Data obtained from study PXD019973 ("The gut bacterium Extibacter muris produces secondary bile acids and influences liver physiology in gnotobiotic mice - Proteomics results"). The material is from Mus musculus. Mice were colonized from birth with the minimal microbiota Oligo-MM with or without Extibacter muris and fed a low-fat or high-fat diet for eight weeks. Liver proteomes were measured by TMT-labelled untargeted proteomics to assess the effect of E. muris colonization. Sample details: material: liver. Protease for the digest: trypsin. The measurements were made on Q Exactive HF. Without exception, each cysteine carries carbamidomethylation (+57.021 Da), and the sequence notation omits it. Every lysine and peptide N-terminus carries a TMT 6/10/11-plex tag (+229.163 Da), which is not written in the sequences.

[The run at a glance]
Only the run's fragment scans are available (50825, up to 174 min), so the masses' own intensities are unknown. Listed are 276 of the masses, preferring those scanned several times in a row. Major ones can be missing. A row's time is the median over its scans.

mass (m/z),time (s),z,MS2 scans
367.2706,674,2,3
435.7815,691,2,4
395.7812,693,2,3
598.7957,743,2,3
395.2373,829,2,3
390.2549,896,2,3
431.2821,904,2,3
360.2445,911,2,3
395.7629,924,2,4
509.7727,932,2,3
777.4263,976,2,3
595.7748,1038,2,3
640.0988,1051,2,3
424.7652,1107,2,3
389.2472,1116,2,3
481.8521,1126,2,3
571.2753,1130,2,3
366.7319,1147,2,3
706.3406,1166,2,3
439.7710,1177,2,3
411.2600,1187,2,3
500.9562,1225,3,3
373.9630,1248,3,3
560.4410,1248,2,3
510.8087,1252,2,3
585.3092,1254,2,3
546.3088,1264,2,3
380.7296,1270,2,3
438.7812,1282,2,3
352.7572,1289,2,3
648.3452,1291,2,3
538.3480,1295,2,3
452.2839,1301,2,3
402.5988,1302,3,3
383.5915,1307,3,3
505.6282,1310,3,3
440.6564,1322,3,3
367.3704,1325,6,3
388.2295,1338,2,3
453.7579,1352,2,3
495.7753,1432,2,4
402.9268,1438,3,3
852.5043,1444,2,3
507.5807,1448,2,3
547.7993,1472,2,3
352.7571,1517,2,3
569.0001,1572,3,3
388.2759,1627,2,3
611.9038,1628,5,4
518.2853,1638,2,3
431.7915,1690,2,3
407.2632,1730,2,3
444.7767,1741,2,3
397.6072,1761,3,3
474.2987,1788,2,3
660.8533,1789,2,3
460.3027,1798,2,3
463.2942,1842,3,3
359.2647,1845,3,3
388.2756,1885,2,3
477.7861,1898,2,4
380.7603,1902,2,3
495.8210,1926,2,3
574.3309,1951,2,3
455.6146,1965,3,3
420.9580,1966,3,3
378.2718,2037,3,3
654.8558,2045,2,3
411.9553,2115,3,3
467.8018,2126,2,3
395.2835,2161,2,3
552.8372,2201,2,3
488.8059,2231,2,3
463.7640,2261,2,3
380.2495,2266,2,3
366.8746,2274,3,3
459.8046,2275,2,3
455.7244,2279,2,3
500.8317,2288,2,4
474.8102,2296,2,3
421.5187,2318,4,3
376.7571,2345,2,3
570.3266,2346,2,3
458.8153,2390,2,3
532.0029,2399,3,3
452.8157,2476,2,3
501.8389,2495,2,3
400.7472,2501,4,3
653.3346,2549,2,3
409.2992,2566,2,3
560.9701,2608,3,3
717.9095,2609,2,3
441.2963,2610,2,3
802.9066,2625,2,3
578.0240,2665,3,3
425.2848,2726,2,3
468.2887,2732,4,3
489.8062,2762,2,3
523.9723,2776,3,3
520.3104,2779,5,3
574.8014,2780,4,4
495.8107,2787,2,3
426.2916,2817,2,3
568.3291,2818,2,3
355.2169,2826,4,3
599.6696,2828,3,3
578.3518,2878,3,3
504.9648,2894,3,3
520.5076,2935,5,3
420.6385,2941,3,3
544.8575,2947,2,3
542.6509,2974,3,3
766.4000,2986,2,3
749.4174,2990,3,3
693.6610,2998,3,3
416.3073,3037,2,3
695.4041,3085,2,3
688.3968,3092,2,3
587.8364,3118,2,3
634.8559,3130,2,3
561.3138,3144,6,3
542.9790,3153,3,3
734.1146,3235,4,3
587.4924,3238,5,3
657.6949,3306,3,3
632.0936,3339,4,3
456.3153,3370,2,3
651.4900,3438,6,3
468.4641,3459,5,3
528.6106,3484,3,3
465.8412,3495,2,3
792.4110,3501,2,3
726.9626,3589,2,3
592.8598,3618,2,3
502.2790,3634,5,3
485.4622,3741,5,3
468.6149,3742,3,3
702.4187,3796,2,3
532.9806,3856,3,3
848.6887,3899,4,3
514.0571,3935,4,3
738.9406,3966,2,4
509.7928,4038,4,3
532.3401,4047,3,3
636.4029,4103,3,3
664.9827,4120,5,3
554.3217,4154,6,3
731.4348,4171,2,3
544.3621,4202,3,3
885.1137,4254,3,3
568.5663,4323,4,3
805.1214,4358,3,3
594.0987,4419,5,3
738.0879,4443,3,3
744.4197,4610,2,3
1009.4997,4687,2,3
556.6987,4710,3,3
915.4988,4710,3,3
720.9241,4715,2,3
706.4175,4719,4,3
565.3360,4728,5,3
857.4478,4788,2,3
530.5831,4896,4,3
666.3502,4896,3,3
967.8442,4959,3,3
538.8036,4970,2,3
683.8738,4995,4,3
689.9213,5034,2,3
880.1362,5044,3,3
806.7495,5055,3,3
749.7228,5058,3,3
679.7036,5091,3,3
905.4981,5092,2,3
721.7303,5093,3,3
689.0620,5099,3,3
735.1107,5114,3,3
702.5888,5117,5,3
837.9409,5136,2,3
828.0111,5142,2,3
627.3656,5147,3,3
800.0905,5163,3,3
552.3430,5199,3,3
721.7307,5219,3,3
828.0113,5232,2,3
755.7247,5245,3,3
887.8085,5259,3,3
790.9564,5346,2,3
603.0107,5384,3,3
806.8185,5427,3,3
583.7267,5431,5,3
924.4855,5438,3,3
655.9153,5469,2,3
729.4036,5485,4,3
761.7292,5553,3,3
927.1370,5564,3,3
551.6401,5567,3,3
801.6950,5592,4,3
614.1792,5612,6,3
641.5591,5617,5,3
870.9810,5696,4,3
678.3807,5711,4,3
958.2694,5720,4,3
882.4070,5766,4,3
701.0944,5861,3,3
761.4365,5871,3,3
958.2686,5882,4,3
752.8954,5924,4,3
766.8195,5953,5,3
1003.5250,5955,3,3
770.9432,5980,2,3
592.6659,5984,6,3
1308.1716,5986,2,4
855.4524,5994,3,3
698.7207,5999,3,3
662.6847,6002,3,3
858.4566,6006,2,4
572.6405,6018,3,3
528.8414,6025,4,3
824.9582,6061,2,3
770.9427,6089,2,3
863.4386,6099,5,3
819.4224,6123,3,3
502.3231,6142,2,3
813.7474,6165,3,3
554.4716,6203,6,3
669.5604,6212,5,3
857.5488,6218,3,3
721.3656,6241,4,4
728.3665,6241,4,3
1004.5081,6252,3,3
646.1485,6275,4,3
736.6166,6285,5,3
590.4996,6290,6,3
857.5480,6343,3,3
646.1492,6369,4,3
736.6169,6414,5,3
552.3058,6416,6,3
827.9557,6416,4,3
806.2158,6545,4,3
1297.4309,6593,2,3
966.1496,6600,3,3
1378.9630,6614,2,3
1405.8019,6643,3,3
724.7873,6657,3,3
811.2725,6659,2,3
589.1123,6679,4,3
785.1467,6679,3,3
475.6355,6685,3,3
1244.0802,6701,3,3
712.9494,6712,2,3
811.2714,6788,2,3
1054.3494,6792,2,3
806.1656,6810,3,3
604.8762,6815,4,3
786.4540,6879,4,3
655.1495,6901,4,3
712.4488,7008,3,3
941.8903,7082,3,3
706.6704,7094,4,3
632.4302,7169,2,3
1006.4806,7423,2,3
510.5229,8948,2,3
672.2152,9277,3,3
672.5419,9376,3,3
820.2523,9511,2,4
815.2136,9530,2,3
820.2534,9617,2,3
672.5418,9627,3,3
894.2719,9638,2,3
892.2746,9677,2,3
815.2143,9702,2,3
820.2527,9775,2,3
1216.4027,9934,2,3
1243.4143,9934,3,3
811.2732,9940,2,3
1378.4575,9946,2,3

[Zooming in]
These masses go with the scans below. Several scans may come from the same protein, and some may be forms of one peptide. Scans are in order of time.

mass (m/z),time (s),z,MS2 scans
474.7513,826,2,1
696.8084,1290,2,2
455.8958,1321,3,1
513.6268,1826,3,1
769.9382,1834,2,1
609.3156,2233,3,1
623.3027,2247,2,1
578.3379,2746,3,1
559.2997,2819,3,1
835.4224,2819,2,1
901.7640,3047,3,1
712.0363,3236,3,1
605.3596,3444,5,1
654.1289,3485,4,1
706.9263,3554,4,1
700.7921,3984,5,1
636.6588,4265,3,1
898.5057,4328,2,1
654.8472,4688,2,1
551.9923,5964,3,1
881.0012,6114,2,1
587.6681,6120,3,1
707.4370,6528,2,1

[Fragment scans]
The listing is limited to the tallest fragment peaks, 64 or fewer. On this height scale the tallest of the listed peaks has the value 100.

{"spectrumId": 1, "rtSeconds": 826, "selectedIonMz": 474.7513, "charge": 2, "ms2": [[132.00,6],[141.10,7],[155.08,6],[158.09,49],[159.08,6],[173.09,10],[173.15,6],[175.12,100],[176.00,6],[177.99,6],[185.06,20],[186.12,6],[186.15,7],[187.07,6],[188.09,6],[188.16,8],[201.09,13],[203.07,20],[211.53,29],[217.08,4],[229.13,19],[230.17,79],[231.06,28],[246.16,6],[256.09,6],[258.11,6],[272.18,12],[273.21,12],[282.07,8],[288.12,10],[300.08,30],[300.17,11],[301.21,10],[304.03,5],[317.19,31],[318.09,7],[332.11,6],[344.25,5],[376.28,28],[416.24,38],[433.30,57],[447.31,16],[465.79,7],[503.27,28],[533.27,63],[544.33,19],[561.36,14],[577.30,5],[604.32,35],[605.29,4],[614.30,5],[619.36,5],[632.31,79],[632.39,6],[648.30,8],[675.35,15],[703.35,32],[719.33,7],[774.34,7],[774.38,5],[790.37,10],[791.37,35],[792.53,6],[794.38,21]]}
Top hit: ADSEAAR, probability 99%
From: Starch-binding domain-containing protein 1 (Stbd1, Q8C7E7)
Matched peaks:
y1: 175.12
y2: 246.16
y3: 317.19
y5: 533.27
y6: 648.30
b1: 301.21
b2: 416.24
b3: 503.27
b4: 632.31
b5: 703.35
b6: 774.38
y1-17: 158.09
y2-17: 229.13
y3-17: 300.17
b4-18: 614.30
a1: 273.21
a4: 604.32
a5: 675.35
int. EA-28: 173.09
int. DS-18: 185.06
int. EA: 201.09
int. DS: 203.07
int. SE: 217.08
int. SEA: 288.12
int. DSE: 332.11
cleaved tag: 230.17

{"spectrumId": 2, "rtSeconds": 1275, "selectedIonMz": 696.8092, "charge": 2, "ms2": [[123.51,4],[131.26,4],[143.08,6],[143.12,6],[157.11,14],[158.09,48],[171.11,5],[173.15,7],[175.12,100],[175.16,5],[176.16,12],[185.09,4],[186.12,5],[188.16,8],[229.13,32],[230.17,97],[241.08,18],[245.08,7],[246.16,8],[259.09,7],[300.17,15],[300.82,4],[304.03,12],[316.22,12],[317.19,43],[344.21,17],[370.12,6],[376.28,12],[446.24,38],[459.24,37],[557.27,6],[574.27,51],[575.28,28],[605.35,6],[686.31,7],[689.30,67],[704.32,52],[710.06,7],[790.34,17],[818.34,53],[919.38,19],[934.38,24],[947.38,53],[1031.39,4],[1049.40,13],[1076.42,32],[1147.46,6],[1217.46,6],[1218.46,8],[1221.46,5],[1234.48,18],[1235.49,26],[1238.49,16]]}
Top hit: NDDDEEEAAR, probability 99%
From: Caldesmon 1 (Cald1, E9QA15)
Matched peaks:
y1: 175.12
y2: 246.16
y3: 317.19
y4: 446.24
y5: 575.28
y6: 704.32
y8: 934.38
y9: 1049.40
b1: 344.21
b2: 459.24
b3: 574.27
b4: 689.30
b5: 818.34
b6: 947.38
b7: 1076.42
b8: 1147.46
y1-18: 157.11
y1-17: 158.09
y2-17: 229.13
y3-17: 300.17
y5-18: 557.27
y6-18: 686.31
y9-18: 1031.39
a1: 316.22
a5: 790.34
a6: 919.38
int. AA: 143.08
int. EE-18: 241.08
int. DE: 245.08
int. EE: 259.09
cleaved tag: 230.17

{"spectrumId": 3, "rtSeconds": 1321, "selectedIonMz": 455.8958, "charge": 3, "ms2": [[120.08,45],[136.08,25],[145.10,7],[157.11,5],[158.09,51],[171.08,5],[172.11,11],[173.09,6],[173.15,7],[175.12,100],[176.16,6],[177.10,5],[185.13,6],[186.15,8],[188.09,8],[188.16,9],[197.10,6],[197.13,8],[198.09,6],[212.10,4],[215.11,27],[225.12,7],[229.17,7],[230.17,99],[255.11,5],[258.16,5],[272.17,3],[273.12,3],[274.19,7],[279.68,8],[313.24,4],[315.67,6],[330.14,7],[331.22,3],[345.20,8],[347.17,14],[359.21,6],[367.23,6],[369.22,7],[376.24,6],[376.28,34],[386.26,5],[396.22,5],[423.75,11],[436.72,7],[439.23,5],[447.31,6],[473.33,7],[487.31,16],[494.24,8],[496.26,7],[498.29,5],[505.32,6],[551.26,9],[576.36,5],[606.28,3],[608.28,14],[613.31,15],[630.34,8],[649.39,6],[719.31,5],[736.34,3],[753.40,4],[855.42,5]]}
Top hit: ERDQGGFGDR, probability 99%
From: Far upstream element-binding protein 2 (Khsrp, Q3U0V1)
Matched peaks:
y1: 175.12
y3: 347.17
y4: 494.24
y5: 551.26
y6: 608.28
y7: 736.34
b1: 359.21
b2^2: 258.16
b3: 630.34
b3^2: 315.67
b6^2: 436.72
y1-18: 157.11
y1-17: 158.09
y2-17: 273.12
y3-17: 330.14
y7-17: 719.31
b2-17: 498.29
b3-17: 613.31
b6-17: 855.42
a1: 331.22
imm F: 120.08
cleaved tag: 230.17

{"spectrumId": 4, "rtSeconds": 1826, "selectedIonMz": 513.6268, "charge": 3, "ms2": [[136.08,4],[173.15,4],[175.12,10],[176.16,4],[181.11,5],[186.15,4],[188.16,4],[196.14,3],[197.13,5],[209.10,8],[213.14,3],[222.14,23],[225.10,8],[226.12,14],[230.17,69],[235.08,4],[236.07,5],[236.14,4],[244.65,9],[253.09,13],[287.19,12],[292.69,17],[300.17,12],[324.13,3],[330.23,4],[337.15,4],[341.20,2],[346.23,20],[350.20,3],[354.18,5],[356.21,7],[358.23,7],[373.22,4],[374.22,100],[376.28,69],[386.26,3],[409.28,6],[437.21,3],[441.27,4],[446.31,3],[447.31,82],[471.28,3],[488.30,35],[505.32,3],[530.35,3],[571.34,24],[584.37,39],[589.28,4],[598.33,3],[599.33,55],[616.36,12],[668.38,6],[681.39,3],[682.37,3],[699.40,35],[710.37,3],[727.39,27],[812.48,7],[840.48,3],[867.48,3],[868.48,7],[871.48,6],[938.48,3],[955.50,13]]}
Top hit: GSPQQIDHAK, probability 99%
From: Far upstream element-binding protein 2 (Khsrp, Q3U0V1)
Matched peaks:
y1: 376.28
y2: 447.31
y3: 584.37
y3^2: 292.69
y4: 699.40
y4^2: 350.20
y5: 812.48
b1: 287.19
b2: 374.22
b3: 471.28
b4: 599.33
b5: 727.39
b6: 840.48
b7: 955.50
y4-18: 681.39
y4-17: 682.37
y4-18^2: 341.20
b2-18: 356.21
b5-17: 710.37
b7-17: 938.48
a2: 346.23
a4: 571.34
int. HA-28: 181.11
int. HA: 209.10
int. DH-28: 225.10
int. PQ: 226.12
int. DH: 253.09
int. DHA: 324.13
int. PQQ: 354.18
int. IDHA: 437.21
cleaved tag: 230.17

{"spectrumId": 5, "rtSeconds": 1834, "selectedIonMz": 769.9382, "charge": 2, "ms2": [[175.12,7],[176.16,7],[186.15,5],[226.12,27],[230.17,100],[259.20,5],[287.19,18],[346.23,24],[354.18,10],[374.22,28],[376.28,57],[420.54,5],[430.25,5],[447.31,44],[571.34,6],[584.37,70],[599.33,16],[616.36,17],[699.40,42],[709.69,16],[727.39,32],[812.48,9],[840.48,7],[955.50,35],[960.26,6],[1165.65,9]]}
Same neutral mass as scan 4, in a different charge state and at about the same time. Recurring here: that scan's b5, b6, b7, y1, y2, y3, y4 and y5.
Top hit: GSPQQIDHAK, probability 99%
From: Far upstream element-binding protein 2 (Khsrp, Q3U0V1)
Matched peaks:
y1: 376.28
y2: 447.31
y3: 584.37
y4: 699.40
y5: 812.48
y8: 1165.65
b1: 287.19
b2: 374.22
b4: 599.33
b5: 727.39
b6: 840.48
b7: 955.50
a1: 259.20
a2: 346.23
a4: 571.34
int. PQ: 226.12
int. PQQ: 354.18
cleaved tag: 230.17

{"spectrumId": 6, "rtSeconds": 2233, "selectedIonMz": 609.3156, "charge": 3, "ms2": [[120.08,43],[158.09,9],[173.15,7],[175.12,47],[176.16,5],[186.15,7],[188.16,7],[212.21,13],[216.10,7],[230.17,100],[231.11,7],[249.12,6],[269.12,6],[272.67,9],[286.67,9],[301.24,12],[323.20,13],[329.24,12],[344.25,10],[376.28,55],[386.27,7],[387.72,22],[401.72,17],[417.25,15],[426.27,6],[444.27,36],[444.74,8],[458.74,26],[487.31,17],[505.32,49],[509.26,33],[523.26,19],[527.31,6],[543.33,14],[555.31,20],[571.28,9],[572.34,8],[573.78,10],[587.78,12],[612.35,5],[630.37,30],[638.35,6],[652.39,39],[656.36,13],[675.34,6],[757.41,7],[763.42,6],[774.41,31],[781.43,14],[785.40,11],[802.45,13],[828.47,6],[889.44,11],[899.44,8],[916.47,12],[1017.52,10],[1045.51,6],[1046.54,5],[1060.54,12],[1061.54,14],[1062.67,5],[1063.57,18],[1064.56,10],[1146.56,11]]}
Top hit: RGETENEEFEK, probability 99%
From: Caldesmon 1 (Cald1, E9QA15)
Matched peaks:
y1: 376.28
y2: 505.32
y3: 652.39
y4: 781.43
b1: 386.27
b3: 572.34
b3^2: 286.67
b5^2: 401.72
b6: 916.47
b6^2: 458.74
b7: 1045.51
b7^2: 523.26
b8^2: 587.78
y2-18: 487.31
y4-18: 763.42
b2-17: 426.27
b3-17: 555.31
b4-17: 656.36
b5-17: 785.40
b6-17: 899.44
a7: 1017.52
imm F: 120.08
cleaved tag: 230.17

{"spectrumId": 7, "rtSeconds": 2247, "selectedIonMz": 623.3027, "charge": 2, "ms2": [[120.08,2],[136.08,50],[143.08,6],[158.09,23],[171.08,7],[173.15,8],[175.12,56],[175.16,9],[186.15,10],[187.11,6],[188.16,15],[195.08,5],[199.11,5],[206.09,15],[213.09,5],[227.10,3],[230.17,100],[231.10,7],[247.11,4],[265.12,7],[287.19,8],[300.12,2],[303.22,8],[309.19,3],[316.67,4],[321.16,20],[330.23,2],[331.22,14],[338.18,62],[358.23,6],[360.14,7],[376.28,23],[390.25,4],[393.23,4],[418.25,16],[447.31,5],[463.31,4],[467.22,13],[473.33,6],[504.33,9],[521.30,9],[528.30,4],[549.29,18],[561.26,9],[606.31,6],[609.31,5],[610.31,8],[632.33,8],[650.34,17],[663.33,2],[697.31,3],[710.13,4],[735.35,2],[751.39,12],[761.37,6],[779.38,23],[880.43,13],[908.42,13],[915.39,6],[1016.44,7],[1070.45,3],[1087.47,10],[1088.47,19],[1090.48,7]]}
Top hit: TSMTEEYR, probability 99%
From: Far upstream element-binding protein 2 (Khsrp, Q3U0V1)
Matched peaks:
y1: 175.12
y2: 338.18
y3: 467.22
y5: 697.31
y7: 915.39
b1: 331.22
b2: 418.25
b3: 549.29
b4: 650.34
b5: 779.38
b6: 908.42
y1-17: 158.09
y2-17: 321.16
b4-18: 632.33
b5-18: 761.37
a1: 303.22
a2: 390.25
a3: 521.30
a5: 751.39
a6: 880.43
int. TE-18: 213.09
int. TE: 231.10
int. TEE: 360.14
imm Y: 136.08
cleaved tag: 230.17

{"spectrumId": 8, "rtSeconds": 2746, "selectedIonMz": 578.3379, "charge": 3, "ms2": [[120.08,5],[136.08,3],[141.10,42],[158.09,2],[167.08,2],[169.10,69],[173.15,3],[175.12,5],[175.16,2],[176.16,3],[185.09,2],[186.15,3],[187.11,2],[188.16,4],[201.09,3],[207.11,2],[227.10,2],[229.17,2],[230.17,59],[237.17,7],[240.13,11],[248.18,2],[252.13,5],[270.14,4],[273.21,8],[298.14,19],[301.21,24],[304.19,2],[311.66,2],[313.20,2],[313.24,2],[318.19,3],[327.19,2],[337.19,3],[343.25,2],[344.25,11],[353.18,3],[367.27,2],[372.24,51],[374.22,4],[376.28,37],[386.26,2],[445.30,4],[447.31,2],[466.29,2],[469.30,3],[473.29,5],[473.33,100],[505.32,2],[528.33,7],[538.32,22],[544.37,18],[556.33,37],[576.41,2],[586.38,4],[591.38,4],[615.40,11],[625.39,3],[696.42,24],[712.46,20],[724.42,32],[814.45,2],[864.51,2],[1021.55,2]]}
Top hit: AAPSPAPAEPAAPK, probability 99%
From: BAG family molecular chaperone regulator 3 (Bag3, Q9JLV1)
Matched peaks:
y1: 376.28
y2: 473.33
y2^2: 237.17
y3: 544.37
y4: 615.40
y5: 712.46
b1: 301.21
b2: 372.24
b3: 469.30
b4: 556.33
b6: 724.42
b9: 1021.55
b4-18: 538.32
a1: 273.21
a2: 344.25
a4: 528.33
a6: 696.42
int. AP-28: 141.10
int. PS-18: 167.08
int. AP: 169.10
int. PS: 185.09
int. AE: 201.09
int. EP: 227.10
int. APA: 240.13
int. PAE: 298.14
int. PAPA: 337.19
int. APSP: 353.18
cleaved tag: 230.17

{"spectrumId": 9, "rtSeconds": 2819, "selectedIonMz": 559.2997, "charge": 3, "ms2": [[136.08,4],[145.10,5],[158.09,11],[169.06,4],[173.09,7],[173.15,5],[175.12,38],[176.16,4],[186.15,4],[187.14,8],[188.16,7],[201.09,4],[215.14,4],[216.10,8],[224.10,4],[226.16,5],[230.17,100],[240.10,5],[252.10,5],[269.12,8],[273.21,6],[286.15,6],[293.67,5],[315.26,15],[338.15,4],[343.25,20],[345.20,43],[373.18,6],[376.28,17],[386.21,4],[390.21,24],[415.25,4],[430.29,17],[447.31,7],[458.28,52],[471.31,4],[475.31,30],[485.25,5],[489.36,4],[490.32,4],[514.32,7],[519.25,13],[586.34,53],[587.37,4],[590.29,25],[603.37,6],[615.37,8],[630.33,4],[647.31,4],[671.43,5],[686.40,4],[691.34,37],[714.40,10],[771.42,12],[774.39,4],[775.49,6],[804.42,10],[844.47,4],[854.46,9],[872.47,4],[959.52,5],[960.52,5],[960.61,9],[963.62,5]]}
Top hit: DLQQGTLTAESQR, probability 99%
From: 2-oxo-4-hydroxy-4-carboxy-5-ureidoimidazoline decarboxylase (Urad, Q283N4)
Matched peaks:
y1: 175.12
y3: 390.21
y4: 519.25
y5: 590.29
y6: 691.34
y7: 804.42
b1: 345.20
b2: 458.28
b3: 586.34
b4: 714.40
b5: 771.42
b6: 872.47
y1-17: 158.09
y2-17: 286.15
y3-17: 373.18
b6-18: 854.46
a2: 430.29
a4: 686.40
a6: 844.47
int. TA-28: 145.10
int. TA: 173.09
int. TL-28: 187.14
int. AE: 201.09
int. TL: 215.14
int. SQ: 216.10
cleaved tag: 230.17

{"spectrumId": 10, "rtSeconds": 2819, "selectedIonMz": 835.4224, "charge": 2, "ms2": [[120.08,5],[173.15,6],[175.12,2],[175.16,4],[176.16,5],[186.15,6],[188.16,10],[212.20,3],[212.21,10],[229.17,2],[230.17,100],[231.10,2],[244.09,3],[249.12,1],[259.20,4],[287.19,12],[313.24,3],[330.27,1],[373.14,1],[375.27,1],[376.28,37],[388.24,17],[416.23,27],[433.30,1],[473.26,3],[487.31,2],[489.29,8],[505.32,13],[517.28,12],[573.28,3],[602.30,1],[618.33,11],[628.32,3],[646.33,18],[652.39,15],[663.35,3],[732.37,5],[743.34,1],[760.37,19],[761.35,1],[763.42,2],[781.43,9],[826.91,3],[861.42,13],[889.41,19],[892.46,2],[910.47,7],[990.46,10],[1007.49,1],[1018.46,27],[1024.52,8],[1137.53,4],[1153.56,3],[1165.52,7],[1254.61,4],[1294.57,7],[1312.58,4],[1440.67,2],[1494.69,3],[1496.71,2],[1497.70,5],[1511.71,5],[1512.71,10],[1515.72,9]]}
Against scan 6, the neutral mass is about 156.09 Da lighter. Shared peaks include scan 6's y1, y2, y3 and y4. Moved by the same mass: scan 6's b3 to 416.23 (b2 here), b6 to 760.37 (b5 here), b7 to 889.41 (b6 here).
Top hit: GETENEEFEK, probability 99%
From: Caldesmon 1 (Cald1, E9QA15)
Matched peaks:
y1: 376.28
y2: 505.32
y3: 652.39
y4: 781.43
y5: 910.47
y6: 1024.52
y7: 1153.56
y8: 1254.61
b1: 287.19
b2: 416.23
b3: 517.28
b4: 646.33
b5: 760.37
b6: 889.41
b7: 1018.46
b8: 1165.52
b9: 1294.57
y2-18: 487.31
y4-18: 763.42
y5-18: 892.46
y6-17: 1007.49
b4-18: 628.32
b5-17: 743.34
a1: 259.20
a2: 388.24
a3: 489.29
a4: 618.33
a5: 732.37
a6: 861.42
a7: 990.46
a8: 1137.53
precursor-17^2: 826.91
int. ET: 231.10
int. EN: 244.09
int. ENE: 373.14
imm F: 120.08
cleaved tag: 230.17

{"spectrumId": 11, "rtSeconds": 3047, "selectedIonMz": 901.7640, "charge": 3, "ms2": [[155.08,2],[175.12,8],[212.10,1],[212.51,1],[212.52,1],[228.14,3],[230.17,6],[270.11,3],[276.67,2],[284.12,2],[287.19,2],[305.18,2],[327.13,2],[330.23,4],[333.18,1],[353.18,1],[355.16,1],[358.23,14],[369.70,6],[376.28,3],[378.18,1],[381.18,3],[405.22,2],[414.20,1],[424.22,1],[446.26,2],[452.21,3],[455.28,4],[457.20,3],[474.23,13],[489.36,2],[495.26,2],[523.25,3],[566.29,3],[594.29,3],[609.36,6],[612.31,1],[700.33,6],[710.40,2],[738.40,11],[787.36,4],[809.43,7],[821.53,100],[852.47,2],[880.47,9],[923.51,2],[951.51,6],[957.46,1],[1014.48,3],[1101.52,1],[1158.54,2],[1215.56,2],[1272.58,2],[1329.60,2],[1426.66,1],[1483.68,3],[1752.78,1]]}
Top hit: GAPPGEAAAPGDGPGGGGSGGLSPEPSDR, probability 99%
From: Starch-binding domain-containing protein 1 (Stbd1, Q8C7E7)
Matched peaks:
y1: 175.12
y4: 474.23
y6: 700.33
y7: 787.36
y9: 957.46
y10: 1014.48
y11: 1101.52
y12: 1158.54
y13: 1215.56
y14: 1272.58
y15: 1329.60
y16: 1426.66
y17: 1483.68
y20: 1752.78
b1: 287.19
b2: 358.23
b3: 455.28
b5: 609.36
b6: 738.40
b7: 809.43
b8: 880.47
b9: 951.51
y4-17: 457.20
a2: 330.23
a6: 710.40
a8: 852.47
a9: 923.51
int. PG: 155.08
int. GPG: 212.10
int. PGD: 270.11
int. PGE: 284.12
int. PGDG: 327.13
int. PGEA: 355.16
int. PPGE: 381.18
int. PPGEA: 452.21
int. PPGEAA: 523.25
cleaved tag: 230.17

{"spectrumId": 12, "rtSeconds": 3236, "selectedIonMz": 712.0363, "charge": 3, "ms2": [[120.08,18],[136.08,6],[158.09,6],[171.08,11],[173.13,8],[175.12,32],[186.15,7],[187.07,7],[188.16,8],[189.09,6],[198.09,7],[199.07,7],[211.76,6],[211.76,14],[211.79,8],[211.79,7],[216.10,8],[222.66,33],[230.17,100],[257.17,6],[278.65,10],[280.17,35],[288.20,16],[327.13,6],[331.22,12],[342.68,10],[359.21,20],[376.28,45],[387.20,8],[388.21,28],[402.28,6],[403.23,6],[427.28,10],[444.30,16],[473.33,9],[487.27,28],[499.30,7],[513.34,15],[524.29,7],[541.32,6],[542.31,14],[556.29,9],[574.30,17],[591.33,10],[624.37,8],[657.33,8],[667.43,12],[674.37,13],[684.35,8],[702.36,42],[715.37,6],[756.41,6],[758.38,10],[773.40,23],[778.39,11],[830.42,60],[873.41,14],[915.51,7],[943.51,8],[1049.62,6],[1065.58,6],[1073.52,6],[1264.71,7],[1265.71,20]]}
Top hit: EQSQAGLTSLDTDDRLR, probability 99%
From: 2-oxo-4-hydroxy-4-carboxy-5-ureidoimidazoline decarboxylase (Urad, Q283N4)
Matched peaks:
y1: 175.12
y2: 288.20
y3: 444.30
y3^2: 222.66
y4^2: 280.17
y6^2: 388.21
b1: 359.21
b2: 487.27
b3: 574.30
b4: 702.36
b5: 773.40
b6: 830.42
b7: 943.51
y1-17: 158.09
y3-17: 427.28
y4-18: 541.32
y4-17: 542.31
y5-17: 657.33
y6-17: 758.38
y7-17: 873.41
y9-17: 1073.52
b3-18: 556.29
b4-18: 684.35
a1: 331.22
a4: 674.37
a7: 915.51
int. TS-18: 171.08
int. TS: 189.09
int. QS-18: 198.09
int. QS: 216.10
cleaved tag: 230.17

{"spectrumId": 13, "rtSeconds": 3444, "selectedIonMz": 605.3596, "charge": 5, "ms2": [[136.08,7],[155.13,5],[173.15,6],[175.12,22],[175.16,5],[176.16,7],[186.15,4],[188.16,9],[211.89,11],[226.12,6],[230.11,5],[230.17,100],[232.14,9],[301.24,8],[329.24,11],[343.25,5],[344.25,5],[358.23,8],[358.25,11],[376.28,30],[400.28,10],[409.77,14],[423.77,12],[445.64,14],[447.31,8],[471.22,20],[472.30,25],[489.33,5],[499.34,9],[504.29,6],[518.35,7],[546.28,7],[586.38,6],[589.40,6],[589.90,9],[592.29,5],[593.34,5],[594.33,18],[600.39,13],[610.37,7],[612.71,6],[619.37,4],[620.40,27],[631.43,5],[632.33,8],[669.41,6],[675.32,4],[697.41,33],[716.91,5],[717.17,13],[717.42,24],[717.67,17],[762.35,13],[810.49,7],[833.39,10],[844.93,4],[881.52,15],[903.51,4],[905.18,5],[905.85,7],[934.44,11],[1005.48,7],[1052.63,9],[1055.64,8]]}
Top hit: QKMPEDGLSEDKKPFK, probability 99%
From: Caldesmon 1 (Cald1, E9QA15)
Matched peaks:
y1: 376.28
y3: 620.40
y4^2: 489.33
y5^3: 445.64
y10^3: 612.71
b1: 358.23
b2^2: 358.25
b3^2: 423.77
b4^2: 472.30
b6^2: 594.33
b11^2: 844.93
cleaved tag: 230.17
Another precursor seems to contribute: LEPQIATASEYAHR, charge 3, m/z 605.66; its peaks: y1 175.12, y4 546.28, y5 675.32, b4 697.41, y6 762.35, b5 810.49, y7 833.39, y8 934.44, y9 1005.48

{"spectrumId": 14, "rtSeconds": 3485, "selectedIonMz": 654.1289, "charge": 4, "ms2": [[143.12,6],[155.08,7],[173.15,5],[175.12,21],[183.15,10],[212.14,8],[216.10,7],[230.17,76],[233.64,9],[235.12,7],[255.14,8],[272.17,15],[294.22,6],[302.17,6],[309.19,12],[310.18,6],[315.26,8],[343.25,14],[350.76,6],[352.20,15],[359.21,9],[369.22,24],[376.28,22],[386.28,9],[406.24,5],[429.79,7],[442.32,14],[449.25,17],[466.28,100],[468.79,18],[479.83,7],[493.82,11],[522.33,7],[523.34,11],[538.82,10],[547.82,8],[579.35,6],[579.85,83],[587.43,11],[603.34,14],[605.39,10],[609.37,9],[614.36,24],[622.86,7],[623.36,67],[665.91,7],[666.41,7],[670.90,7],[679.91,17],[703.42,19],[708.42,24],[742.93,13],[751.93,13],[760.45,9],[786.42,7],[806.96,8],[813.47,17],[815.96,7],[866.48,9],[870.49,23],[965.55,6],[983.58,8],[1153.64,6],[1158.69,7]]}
Top hit: KLASQGDSIGSQLGPIHPPPR, probability 99%
From: Far upstream element-binding protein 2 (Khsrp, Q3U0V1)
Matched peaks:
y1: 175.12
y2: 272.17
y3: 369.22
y4: 466.28
y4^2: 233.64
y5: 603.34
y5^2: 302.17
y7: 813.47
y8: 870.49
y9: 983.58
b1: 587.43
b1^2: 294.22
b2^2: 350.76
b3^2: 386.28
b4^2: 429.79
b5^2: 493.82
b6^2: 522.33
b7: 1158.69
b7^2: 579.85
b8^2: 623.36
b9^2: 679.91
b10^2: 708.42
b11^2: 751.93
b12^2: 815.96
y2-17: 255.14
y3-17: 352.20
y4-17: 449.25
b8-18^2: 614.36
b9-18^2: 670.90
b11-18^2: 742.93
b12-18^2: 806.96
int. GP: 155.08
int. SQ: 216.10
int. HP: 235.12
cleaved tag: 230.17
Another precursor seems to contribute: IVYPTEK, charge 2, m/z 654.40; its peaks: y1 376.28, b2 442.32, b3 605.39, y4 703.42, y5 866.48, y6 965.55

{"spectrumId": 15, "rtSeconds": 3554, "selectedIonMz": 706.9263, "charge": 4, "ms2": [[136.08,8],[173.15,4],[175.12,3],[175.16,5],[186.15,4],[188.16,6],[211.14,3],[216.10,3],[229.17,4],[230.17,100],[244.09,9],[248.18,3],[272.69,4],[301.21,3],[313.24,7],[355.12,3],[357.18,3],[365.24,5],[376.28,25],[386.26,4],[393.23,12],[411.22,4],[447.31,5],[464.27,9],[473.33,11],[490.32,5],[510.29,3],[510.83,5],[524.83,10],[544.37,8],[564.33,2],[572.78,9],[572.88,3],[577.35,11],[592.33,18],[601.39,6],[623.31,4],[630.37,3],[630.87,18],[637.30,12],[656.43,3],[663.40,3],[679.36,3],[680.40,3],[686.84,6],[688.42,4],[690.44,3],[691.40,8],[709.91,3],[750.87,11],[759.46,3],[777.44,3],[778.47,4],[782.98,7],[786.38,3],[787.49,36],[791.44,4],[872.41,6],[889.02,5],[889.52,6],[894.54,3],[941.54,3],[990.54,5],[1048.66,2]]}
Top hit: YAQVKPDGTYVKPLSNK, probability 99%
From: Peroxisomal acyl-coenzyme A oxidase 1 (Acox1, Q9R0H0)
Matched peaks:
y1: 376.28
y2: 490.32
y3: 577.35
y4: 690.44
y5: 787.49
y6^2: 572.88
y10^2: 782.98
y12^2: 889.02
b1: 393.23
b2: 464.27
b3: 592.33
b4: 691.40
b5: 1048.66
b5^2: 524.83
b7^2: 630.87
b9^2: 709.91
b10^2: 791.44
a1: 365.24
a3: 564.33
a4: 663.40
int. AQVK: 656.43
imm Y: 136.08
cleaved tag: 230.17
y12^2 iso1: 889.52

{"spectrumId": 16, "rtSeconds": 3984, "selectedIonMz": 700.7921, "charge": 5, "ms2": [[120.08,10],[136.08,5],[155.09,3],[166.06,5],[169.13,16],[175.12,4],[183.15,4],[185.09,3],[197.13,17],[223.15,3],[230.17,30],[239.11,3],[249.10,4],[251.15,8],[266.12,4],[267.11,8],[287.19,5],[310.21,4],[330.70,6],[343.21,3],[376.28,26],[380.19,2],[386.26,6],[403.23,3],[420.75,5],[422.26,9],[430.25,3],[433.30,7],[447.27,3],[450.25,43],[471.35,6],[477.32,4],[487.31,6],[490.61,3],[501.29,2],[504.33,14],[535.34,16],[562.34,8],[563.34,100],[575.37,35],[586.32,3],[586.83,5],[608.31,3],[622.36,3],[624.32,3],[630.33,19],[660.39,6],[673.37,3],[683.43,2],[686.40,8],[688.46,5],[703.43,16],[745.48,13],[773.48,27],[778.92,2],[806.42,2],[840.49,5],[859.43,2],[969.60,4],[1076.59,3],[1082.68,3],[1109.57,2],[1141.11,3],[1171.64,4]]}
Top hit: GYIPIPVIHEQN[Deamidated]ITRPAAQPSFHQAQK, probability 65% or GYIPIPVIHEQNITRPAAQPSFHQAQK with an M+1 precursor, probability 20% or GYIPIPVIHEQ[Deamidated]NITRPAAQPSFHQAQK, probability 5% or GYIPIPVIHEQNITRPAAQ[Deamidated]PSFHQAQK, probability 5%
From: BAG family molecular chaperone regulator 3 (Bag3, Q9JLV1)
Matched peaks (first sequence):
y1: 376.28
y2: 504.33
y3: 575.37
y4: 703.43
y5: 840.49
y5^2: 420.75
y8: 1171.64
y8^2: 586.32
y18^2: 1141.11
b1: 287.19
b2: 450.25
b3: 563.34
b4: 660.39
b5: 773.48
b7: 969.60
b8: 1082.68
y2-17: 487.31
y4-17: 686.40
a2: 422.26
a3: 535.34
a5: 745.48
int. PV-28: 169.13
int. PS: 185.09
int. PV: 197.13
int. IH-28: 223.15
int. HE-28: 239.11
int. HE-18: 249.10
int. IH: 251.15
int. HQ: 266.12
int. HE: 267.11
int. IPV: 310.21
int. IHE: 380.19
int. PVIH: 447.27
imm F: 120.08
imm Y: 136.08
cleaved tag: 230.17

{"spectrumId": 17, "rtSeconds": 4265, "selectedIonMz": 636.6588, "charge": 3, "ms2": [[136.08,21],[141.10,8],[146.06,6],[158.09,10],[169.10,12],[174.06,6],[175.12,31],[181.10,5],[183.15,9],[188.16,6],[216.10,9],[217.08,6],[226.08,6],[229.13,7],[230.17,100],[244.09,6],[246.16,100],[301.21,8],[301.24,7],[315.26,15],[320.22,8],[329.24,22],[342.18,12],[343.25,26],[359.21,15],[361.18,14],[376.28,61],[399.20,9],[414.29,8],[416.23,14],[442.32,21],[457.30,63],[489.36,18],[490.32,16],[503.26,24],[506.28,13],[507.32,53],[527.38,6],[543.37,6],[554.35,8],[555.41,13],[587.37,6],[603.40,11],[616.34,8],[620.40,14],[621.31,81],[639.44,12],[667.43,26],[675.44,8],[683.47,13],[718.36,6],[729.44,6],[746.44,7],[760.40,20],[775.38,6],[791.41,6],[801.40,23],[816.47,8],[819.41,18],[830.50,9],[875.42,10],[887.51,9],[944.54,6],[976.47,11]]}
Top hit: EFDPTITDGSLSGPSR, probability 99%
From: Caldesmon 1 (Cald1, E9QA15)
Matched peaks:
y1: 175.12
y4: 416.23
y5: 503.26
y6: 616.34
y8: 760.40
y9: 875.42
y10: 976.47
y15^2: 775.38
b1: 359.21
b2: 506.28
b3: 621.31
b4: 718.36
b5: 819.41
y1-17: 158.09
y3-17: 342.18
y4-17: 399.20
b5-18: 801.40
a5: 791.41
cleaved tag: 230.17
Another precursor seems to contribute: VQPIYGGTNEIMK, charge 3, m/z 636.69; its peaks: y1 376.28, b2 457.30, y2 507.32, b3 554.35, y3 620.40, b4 667.43, b5 830.50, b7 944.54

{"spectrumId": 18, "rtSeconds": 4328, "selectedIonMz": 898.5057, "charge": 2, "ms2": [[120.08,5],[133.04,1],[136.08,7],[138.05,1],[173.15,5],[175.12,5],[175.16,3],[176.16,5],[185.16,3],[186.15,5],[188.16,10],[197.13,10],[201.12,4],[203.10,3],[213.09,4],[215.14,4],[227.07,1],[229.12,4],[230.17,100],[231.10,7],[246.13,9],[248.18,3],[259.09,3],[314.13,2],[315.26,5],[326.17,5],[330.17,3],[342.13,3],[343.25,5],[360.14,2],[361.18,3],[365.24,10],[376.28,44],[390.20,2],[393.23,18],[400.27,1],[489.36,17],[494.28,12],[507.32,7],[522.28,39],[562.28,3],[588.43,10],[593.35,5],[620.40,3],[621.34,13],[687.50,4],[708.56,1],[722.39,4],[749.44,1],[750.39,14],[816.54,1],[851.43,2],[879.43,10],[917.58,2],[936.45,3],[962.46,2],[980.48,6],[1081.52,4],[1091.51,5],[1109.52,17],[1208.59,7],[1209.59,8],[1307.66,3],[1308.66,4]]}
Top hit: YEVEETEVVIK, probability 99%
From: Caldesmon 1 (Cald1, E9QA15)
Matched peaks:
y1: 376.28
y2: 489.36
y3: 588.43
y4: 687.50
y5: 816.54
y6: 917.58
b1: 393.23
b2: 522.28
b3: 621.34
b4: 750.39
b5: 879.43
b6: 980.48
b7: 1109.52
b8: 1208.59
b9: 1307.66
b6-18: 962.46
b7-18: 1091.51
a1: 365.24
a2: 494.28
a3: 593.35
a4: 722.39
a5: 851.43
a7: 1081.52
int. EV-28: 201.12
int. ET-28: 203.10
int. ET-18: 213.09
int. EV: 229.12
int. ET: 231.10
int. EE: 259.09
int. TEV: 330.17
int. EET-18: 342.13
int. EET: 360.14
imm Y: 136.08
cleaved tag: 230.17
b8 iso1: 1209.59
b9 iso1: 1308.66

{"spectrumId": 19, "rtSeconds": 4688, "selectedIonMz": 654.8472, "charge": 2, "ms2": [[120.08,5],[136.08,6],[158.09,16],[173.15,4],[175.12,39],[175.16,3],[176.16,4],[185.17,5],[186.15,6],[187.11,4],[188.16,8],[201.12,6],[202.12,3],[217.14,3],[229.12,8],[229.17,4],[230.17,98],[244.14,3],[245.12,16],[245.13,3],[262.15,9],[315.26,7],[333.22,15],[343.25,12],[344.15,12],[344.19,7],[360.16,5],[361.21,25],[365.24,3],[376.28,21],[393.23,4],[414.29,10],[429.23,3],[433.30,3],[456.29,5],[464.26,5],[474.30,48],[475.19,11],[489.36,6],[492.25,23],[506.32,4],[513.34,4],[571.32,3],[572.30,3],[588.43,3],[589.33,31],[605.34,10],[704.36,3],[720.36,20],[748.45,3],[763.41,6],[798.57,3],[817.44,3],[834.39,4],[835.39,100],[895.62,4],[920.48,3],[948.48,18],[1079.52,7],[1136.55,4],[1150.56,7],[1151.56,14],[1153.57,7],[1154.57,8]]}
Top hit: MMLDDIVSR, probability 99%
From: Far upstream element-binding protein 2 (Khsrp, Q3U0V1)
Matched peaks:
y1: 175.12
y2: 262.15
y4: 474.30
y5: 589.33
y6: 704.36
y7: 817.44
b1: 361.21
b2: 492.25
b3: 605.34
b4: 720.36
b5: 835.39
b6: 948.48
y1-17: 158.09
y2-18: 244.14
y2-17: 245.12
y3-17: 344.19
y4-18: 456.29
y5-18: 571.32
y5-17: 572.30
a1: 333.22
a2: 464.26
a6: 920.48
int. VS: 187.11
int. LD-28: 201.12
int. ML-28: 217.14
int. LD: 229.12
int. ML: 245.13
int. LDD: 344.15
int. MLD: 360.16
int. MLDD: 475.19
cleaved tag: 230.17

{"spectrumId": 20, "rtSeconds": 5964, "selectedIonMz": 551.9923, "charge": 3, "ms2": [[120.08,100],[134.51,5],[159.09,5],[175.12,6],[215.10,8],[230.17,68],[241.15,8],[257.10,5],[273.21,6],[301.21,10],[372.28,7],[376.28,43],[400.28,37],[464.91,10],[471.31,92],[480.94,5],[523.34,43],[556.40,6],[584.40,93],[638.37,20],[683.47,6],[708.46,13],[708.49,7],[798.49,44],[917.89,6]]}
Top hit: AVALVDAFDFK, probability 99%
From: Peroxisomal acyl-coenzyme A oxidase 1 (Acox1, Q9R0H0)
Matched peaks:
y1: 376.28
y2: 523.34
y3: 638.37
b1: 301.21
b2: 400.28
b3: 471.31
b4: 584.40
b5: 683.47
b6: 798.49
a1: 273.21
a2: 372.28
a4: 556.40
int. VD: 215.10
imm F: 120.08
cleaved tag: 230.17

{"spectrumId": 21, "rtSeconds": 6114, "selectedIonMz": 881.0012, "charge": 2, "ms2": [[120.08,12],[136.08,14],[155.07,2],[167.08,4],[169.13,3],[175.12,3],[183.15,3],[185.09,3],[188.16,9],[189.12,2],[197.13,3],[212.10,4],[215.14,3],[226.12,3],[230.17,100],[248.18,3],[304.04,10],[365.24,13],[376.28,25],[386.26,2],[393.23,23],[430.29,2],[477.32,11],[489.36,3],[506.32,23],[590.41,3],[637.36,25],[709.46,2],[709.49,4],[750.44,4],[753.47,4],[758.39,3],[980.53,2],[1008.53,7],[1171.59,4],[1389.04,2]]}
Top hit: YLMIEEYLTK, probability 99%
From: BAG family molecular chaperone regulator 3 (Bag3, Q9JLV1)
Matched peaks:
y1: 376.28
y2: 477.32
y3: 590.41
y4: 753.47
b1: 393.23
b2: 506.32
b3: 637.36
b4: 750.44
b6: 1008.53
b7: 1171.59
a1: 365.24
a6: 980.53
int. LT-18: 197.13
int. LT: 215.14
imm Y: 136.08
cleaved tag: 230.17

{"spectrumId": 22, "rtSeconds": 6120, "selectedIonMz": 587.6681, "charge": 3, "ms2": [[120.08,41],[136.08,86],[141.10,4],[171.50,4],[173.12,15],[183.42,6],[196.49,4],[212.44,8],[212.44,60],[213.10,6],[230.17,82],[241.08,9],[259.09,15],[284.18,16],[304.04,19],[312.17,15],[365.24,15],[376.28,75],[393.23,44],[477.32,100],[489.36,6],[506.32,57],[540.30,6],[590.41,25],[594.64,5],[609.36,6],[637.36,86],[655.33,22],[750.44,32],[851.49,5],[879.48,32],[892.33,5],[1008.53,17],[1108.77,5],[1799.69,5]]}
The same neutral mass as scan 21, at another charge and at about the same time. Recurring here: that scan's b1, b2, b3, b4, b6, y1, y2 and y3.
Top hit: YLMIEEYLTK, probability 99%
From: BAG family molecular chaperone regulator 3 (Bag3, Q9JLV1)
Matched peaks:
y1: 376.28
y2: 477.32
y3: 590.41
b1: 393.23
b2: 506.32
b3: 637.36
b4: 750.44
b5: 879.48
b6: 1008.53
a1: 365.24
a3: 609.36
a5: 851.49
int. EE-18: 241.08
int. EE: 259.09
imm Y: 136.08
cleaved tag: 230.17

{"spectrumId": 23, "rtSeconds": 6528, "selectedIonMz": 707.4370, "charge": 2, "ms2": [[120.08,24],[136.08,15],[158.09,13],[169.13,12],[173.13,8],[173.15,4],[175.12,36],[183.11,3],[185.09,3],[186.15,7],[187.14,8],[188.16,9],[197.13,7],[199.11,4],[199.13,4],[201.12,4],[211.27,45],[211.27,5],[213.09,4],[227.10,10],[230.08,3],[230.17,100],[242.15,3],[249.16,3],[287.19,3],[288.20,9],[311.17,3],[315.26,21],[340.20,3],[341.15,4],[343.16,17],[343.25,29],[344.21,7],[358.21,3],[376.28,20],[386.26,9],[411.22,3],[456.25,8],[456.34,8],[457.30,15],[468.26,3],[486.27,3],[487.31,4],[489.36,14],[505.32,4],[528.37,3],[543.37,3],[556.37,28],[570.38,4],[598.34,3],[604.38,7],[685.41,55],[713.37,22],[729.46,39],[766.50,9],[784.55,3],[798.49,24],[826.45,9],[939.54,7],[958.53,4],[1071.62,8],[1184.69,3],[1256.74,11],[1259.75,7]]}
Top hit: IINDLLQSLR, probability 99%
From: Far upstream element-binding protein 2 (Khsrp, Q3U0V1)
Matched peaks:
y1: 175.12
y2: 288.20
y6: 729.46
y8: 958.53
y9: 1071.62
b1: 343.25
b2: 456.34
b3: 570.38
b4: 685.41
b5: 798.49
y1-17: 158.09
y3-17: 358.21
y4-17: 486.27
a1: 315.26
int. IND: 343.16
int. INDL: 456.25
cleaved tag: 230.17

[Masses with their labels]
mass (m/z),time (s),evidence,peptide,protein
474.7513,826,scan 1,ADSEAAR,Stbd1
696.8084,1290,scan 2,NDDDEEEAAR,Cald1
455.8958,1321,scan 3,ERDQGGFGDR,Khsrp
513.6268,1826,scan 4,GSPQQIDHAK,Khsrp
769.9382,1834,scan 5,GSPQQIDHAK,Khsrp
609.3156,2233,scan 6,RGETENEEFEK,Cald1
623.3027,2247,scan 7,TSMTEEYR,Khsrp
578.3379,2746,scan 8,AAPSPAPAEPAAPK,Bag3
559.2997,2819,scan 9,DLQQGTLTAESQR,Urad
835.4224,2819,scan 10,GETENEEFEK,Cald1
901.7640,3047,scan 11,GAPPGEAAAPGDGPGGGGSGGLSPEPSDR,Stbd1
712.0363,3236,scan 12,EQSQAGLTSLDTDDRLR,Urad
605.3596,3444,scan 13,QKMPEDGLSEDKKPFK,Cald1
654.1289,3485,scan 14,KLASQGDSIGSQLGPIHPPPR,Khsrp
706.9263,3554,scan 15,YAQVKPDGTYVKPLSNK,Acox1
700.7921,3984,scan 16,GYIPIPVIHEQN[Deamidated]ITRPAAQPSFHQAQK (modification uncertain),Bag3
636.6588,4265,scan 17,EFDPTITDGSLSGPSR,Cald1
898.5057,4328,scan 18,YEVEETEVVIK,Cald1
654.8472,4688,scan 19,MMLDDIVSR,Khsrp
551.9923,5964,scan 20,AVALVDAFDFK,Acox1
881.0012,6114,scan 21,YLMIEEYLTK,Bag3
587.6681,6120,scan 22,YLMIEEYLTK,Bag3
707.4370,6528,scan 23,IINDLLQSLR,Khsrp

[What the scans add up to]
- Scans 1 and 11: 2 peptides of Starch-binding domain-containing protein 1 (Stbd1, Q8C7E7). These scans cover residues 42-70 and 128-134 of its 338 residues.
- Scans 2, 6, 10, 13, 17 and 18: 6 peptides of Caldesmon 1 (Cald1, E9QA15). These scans cover residues 30-39, 120-135, 160-170, 519-529 and 596-611 of its 768 residues.
- Scans 3, 4, 5, 7, 14, 19 and 23: 6 peptides of Far upstream element-binding protein 2 (Khsrp, Q3U0V1). These scans cover residues 123-151, 207-215, 306-315, 386-395 and 480-489 of its 748 residues.
- Scans 8, 16, 21 and 22: 3 peptides of BAG family molecular chaperone regulator 3 (Bag3, Q9JLV1). These scans cover residues 210-236, 401-414 and 456-465 of its 577 residues.
- Scans 9 and 12: 2 peptides of 2-oxo-4-hydroxy-4-carboxy-5-ureidoimidazoline decarboxylase (Urad, Q283N4). These scans cover residues 74-103 of its 178 residues.
- Scans 15 and 20: 2 peptides of Peroxisomal acyl-coenzyme A oxidase 1 (Acox1, Q9R0H0). These scans cover residues 256-272 and 603-613 of its 661 residues.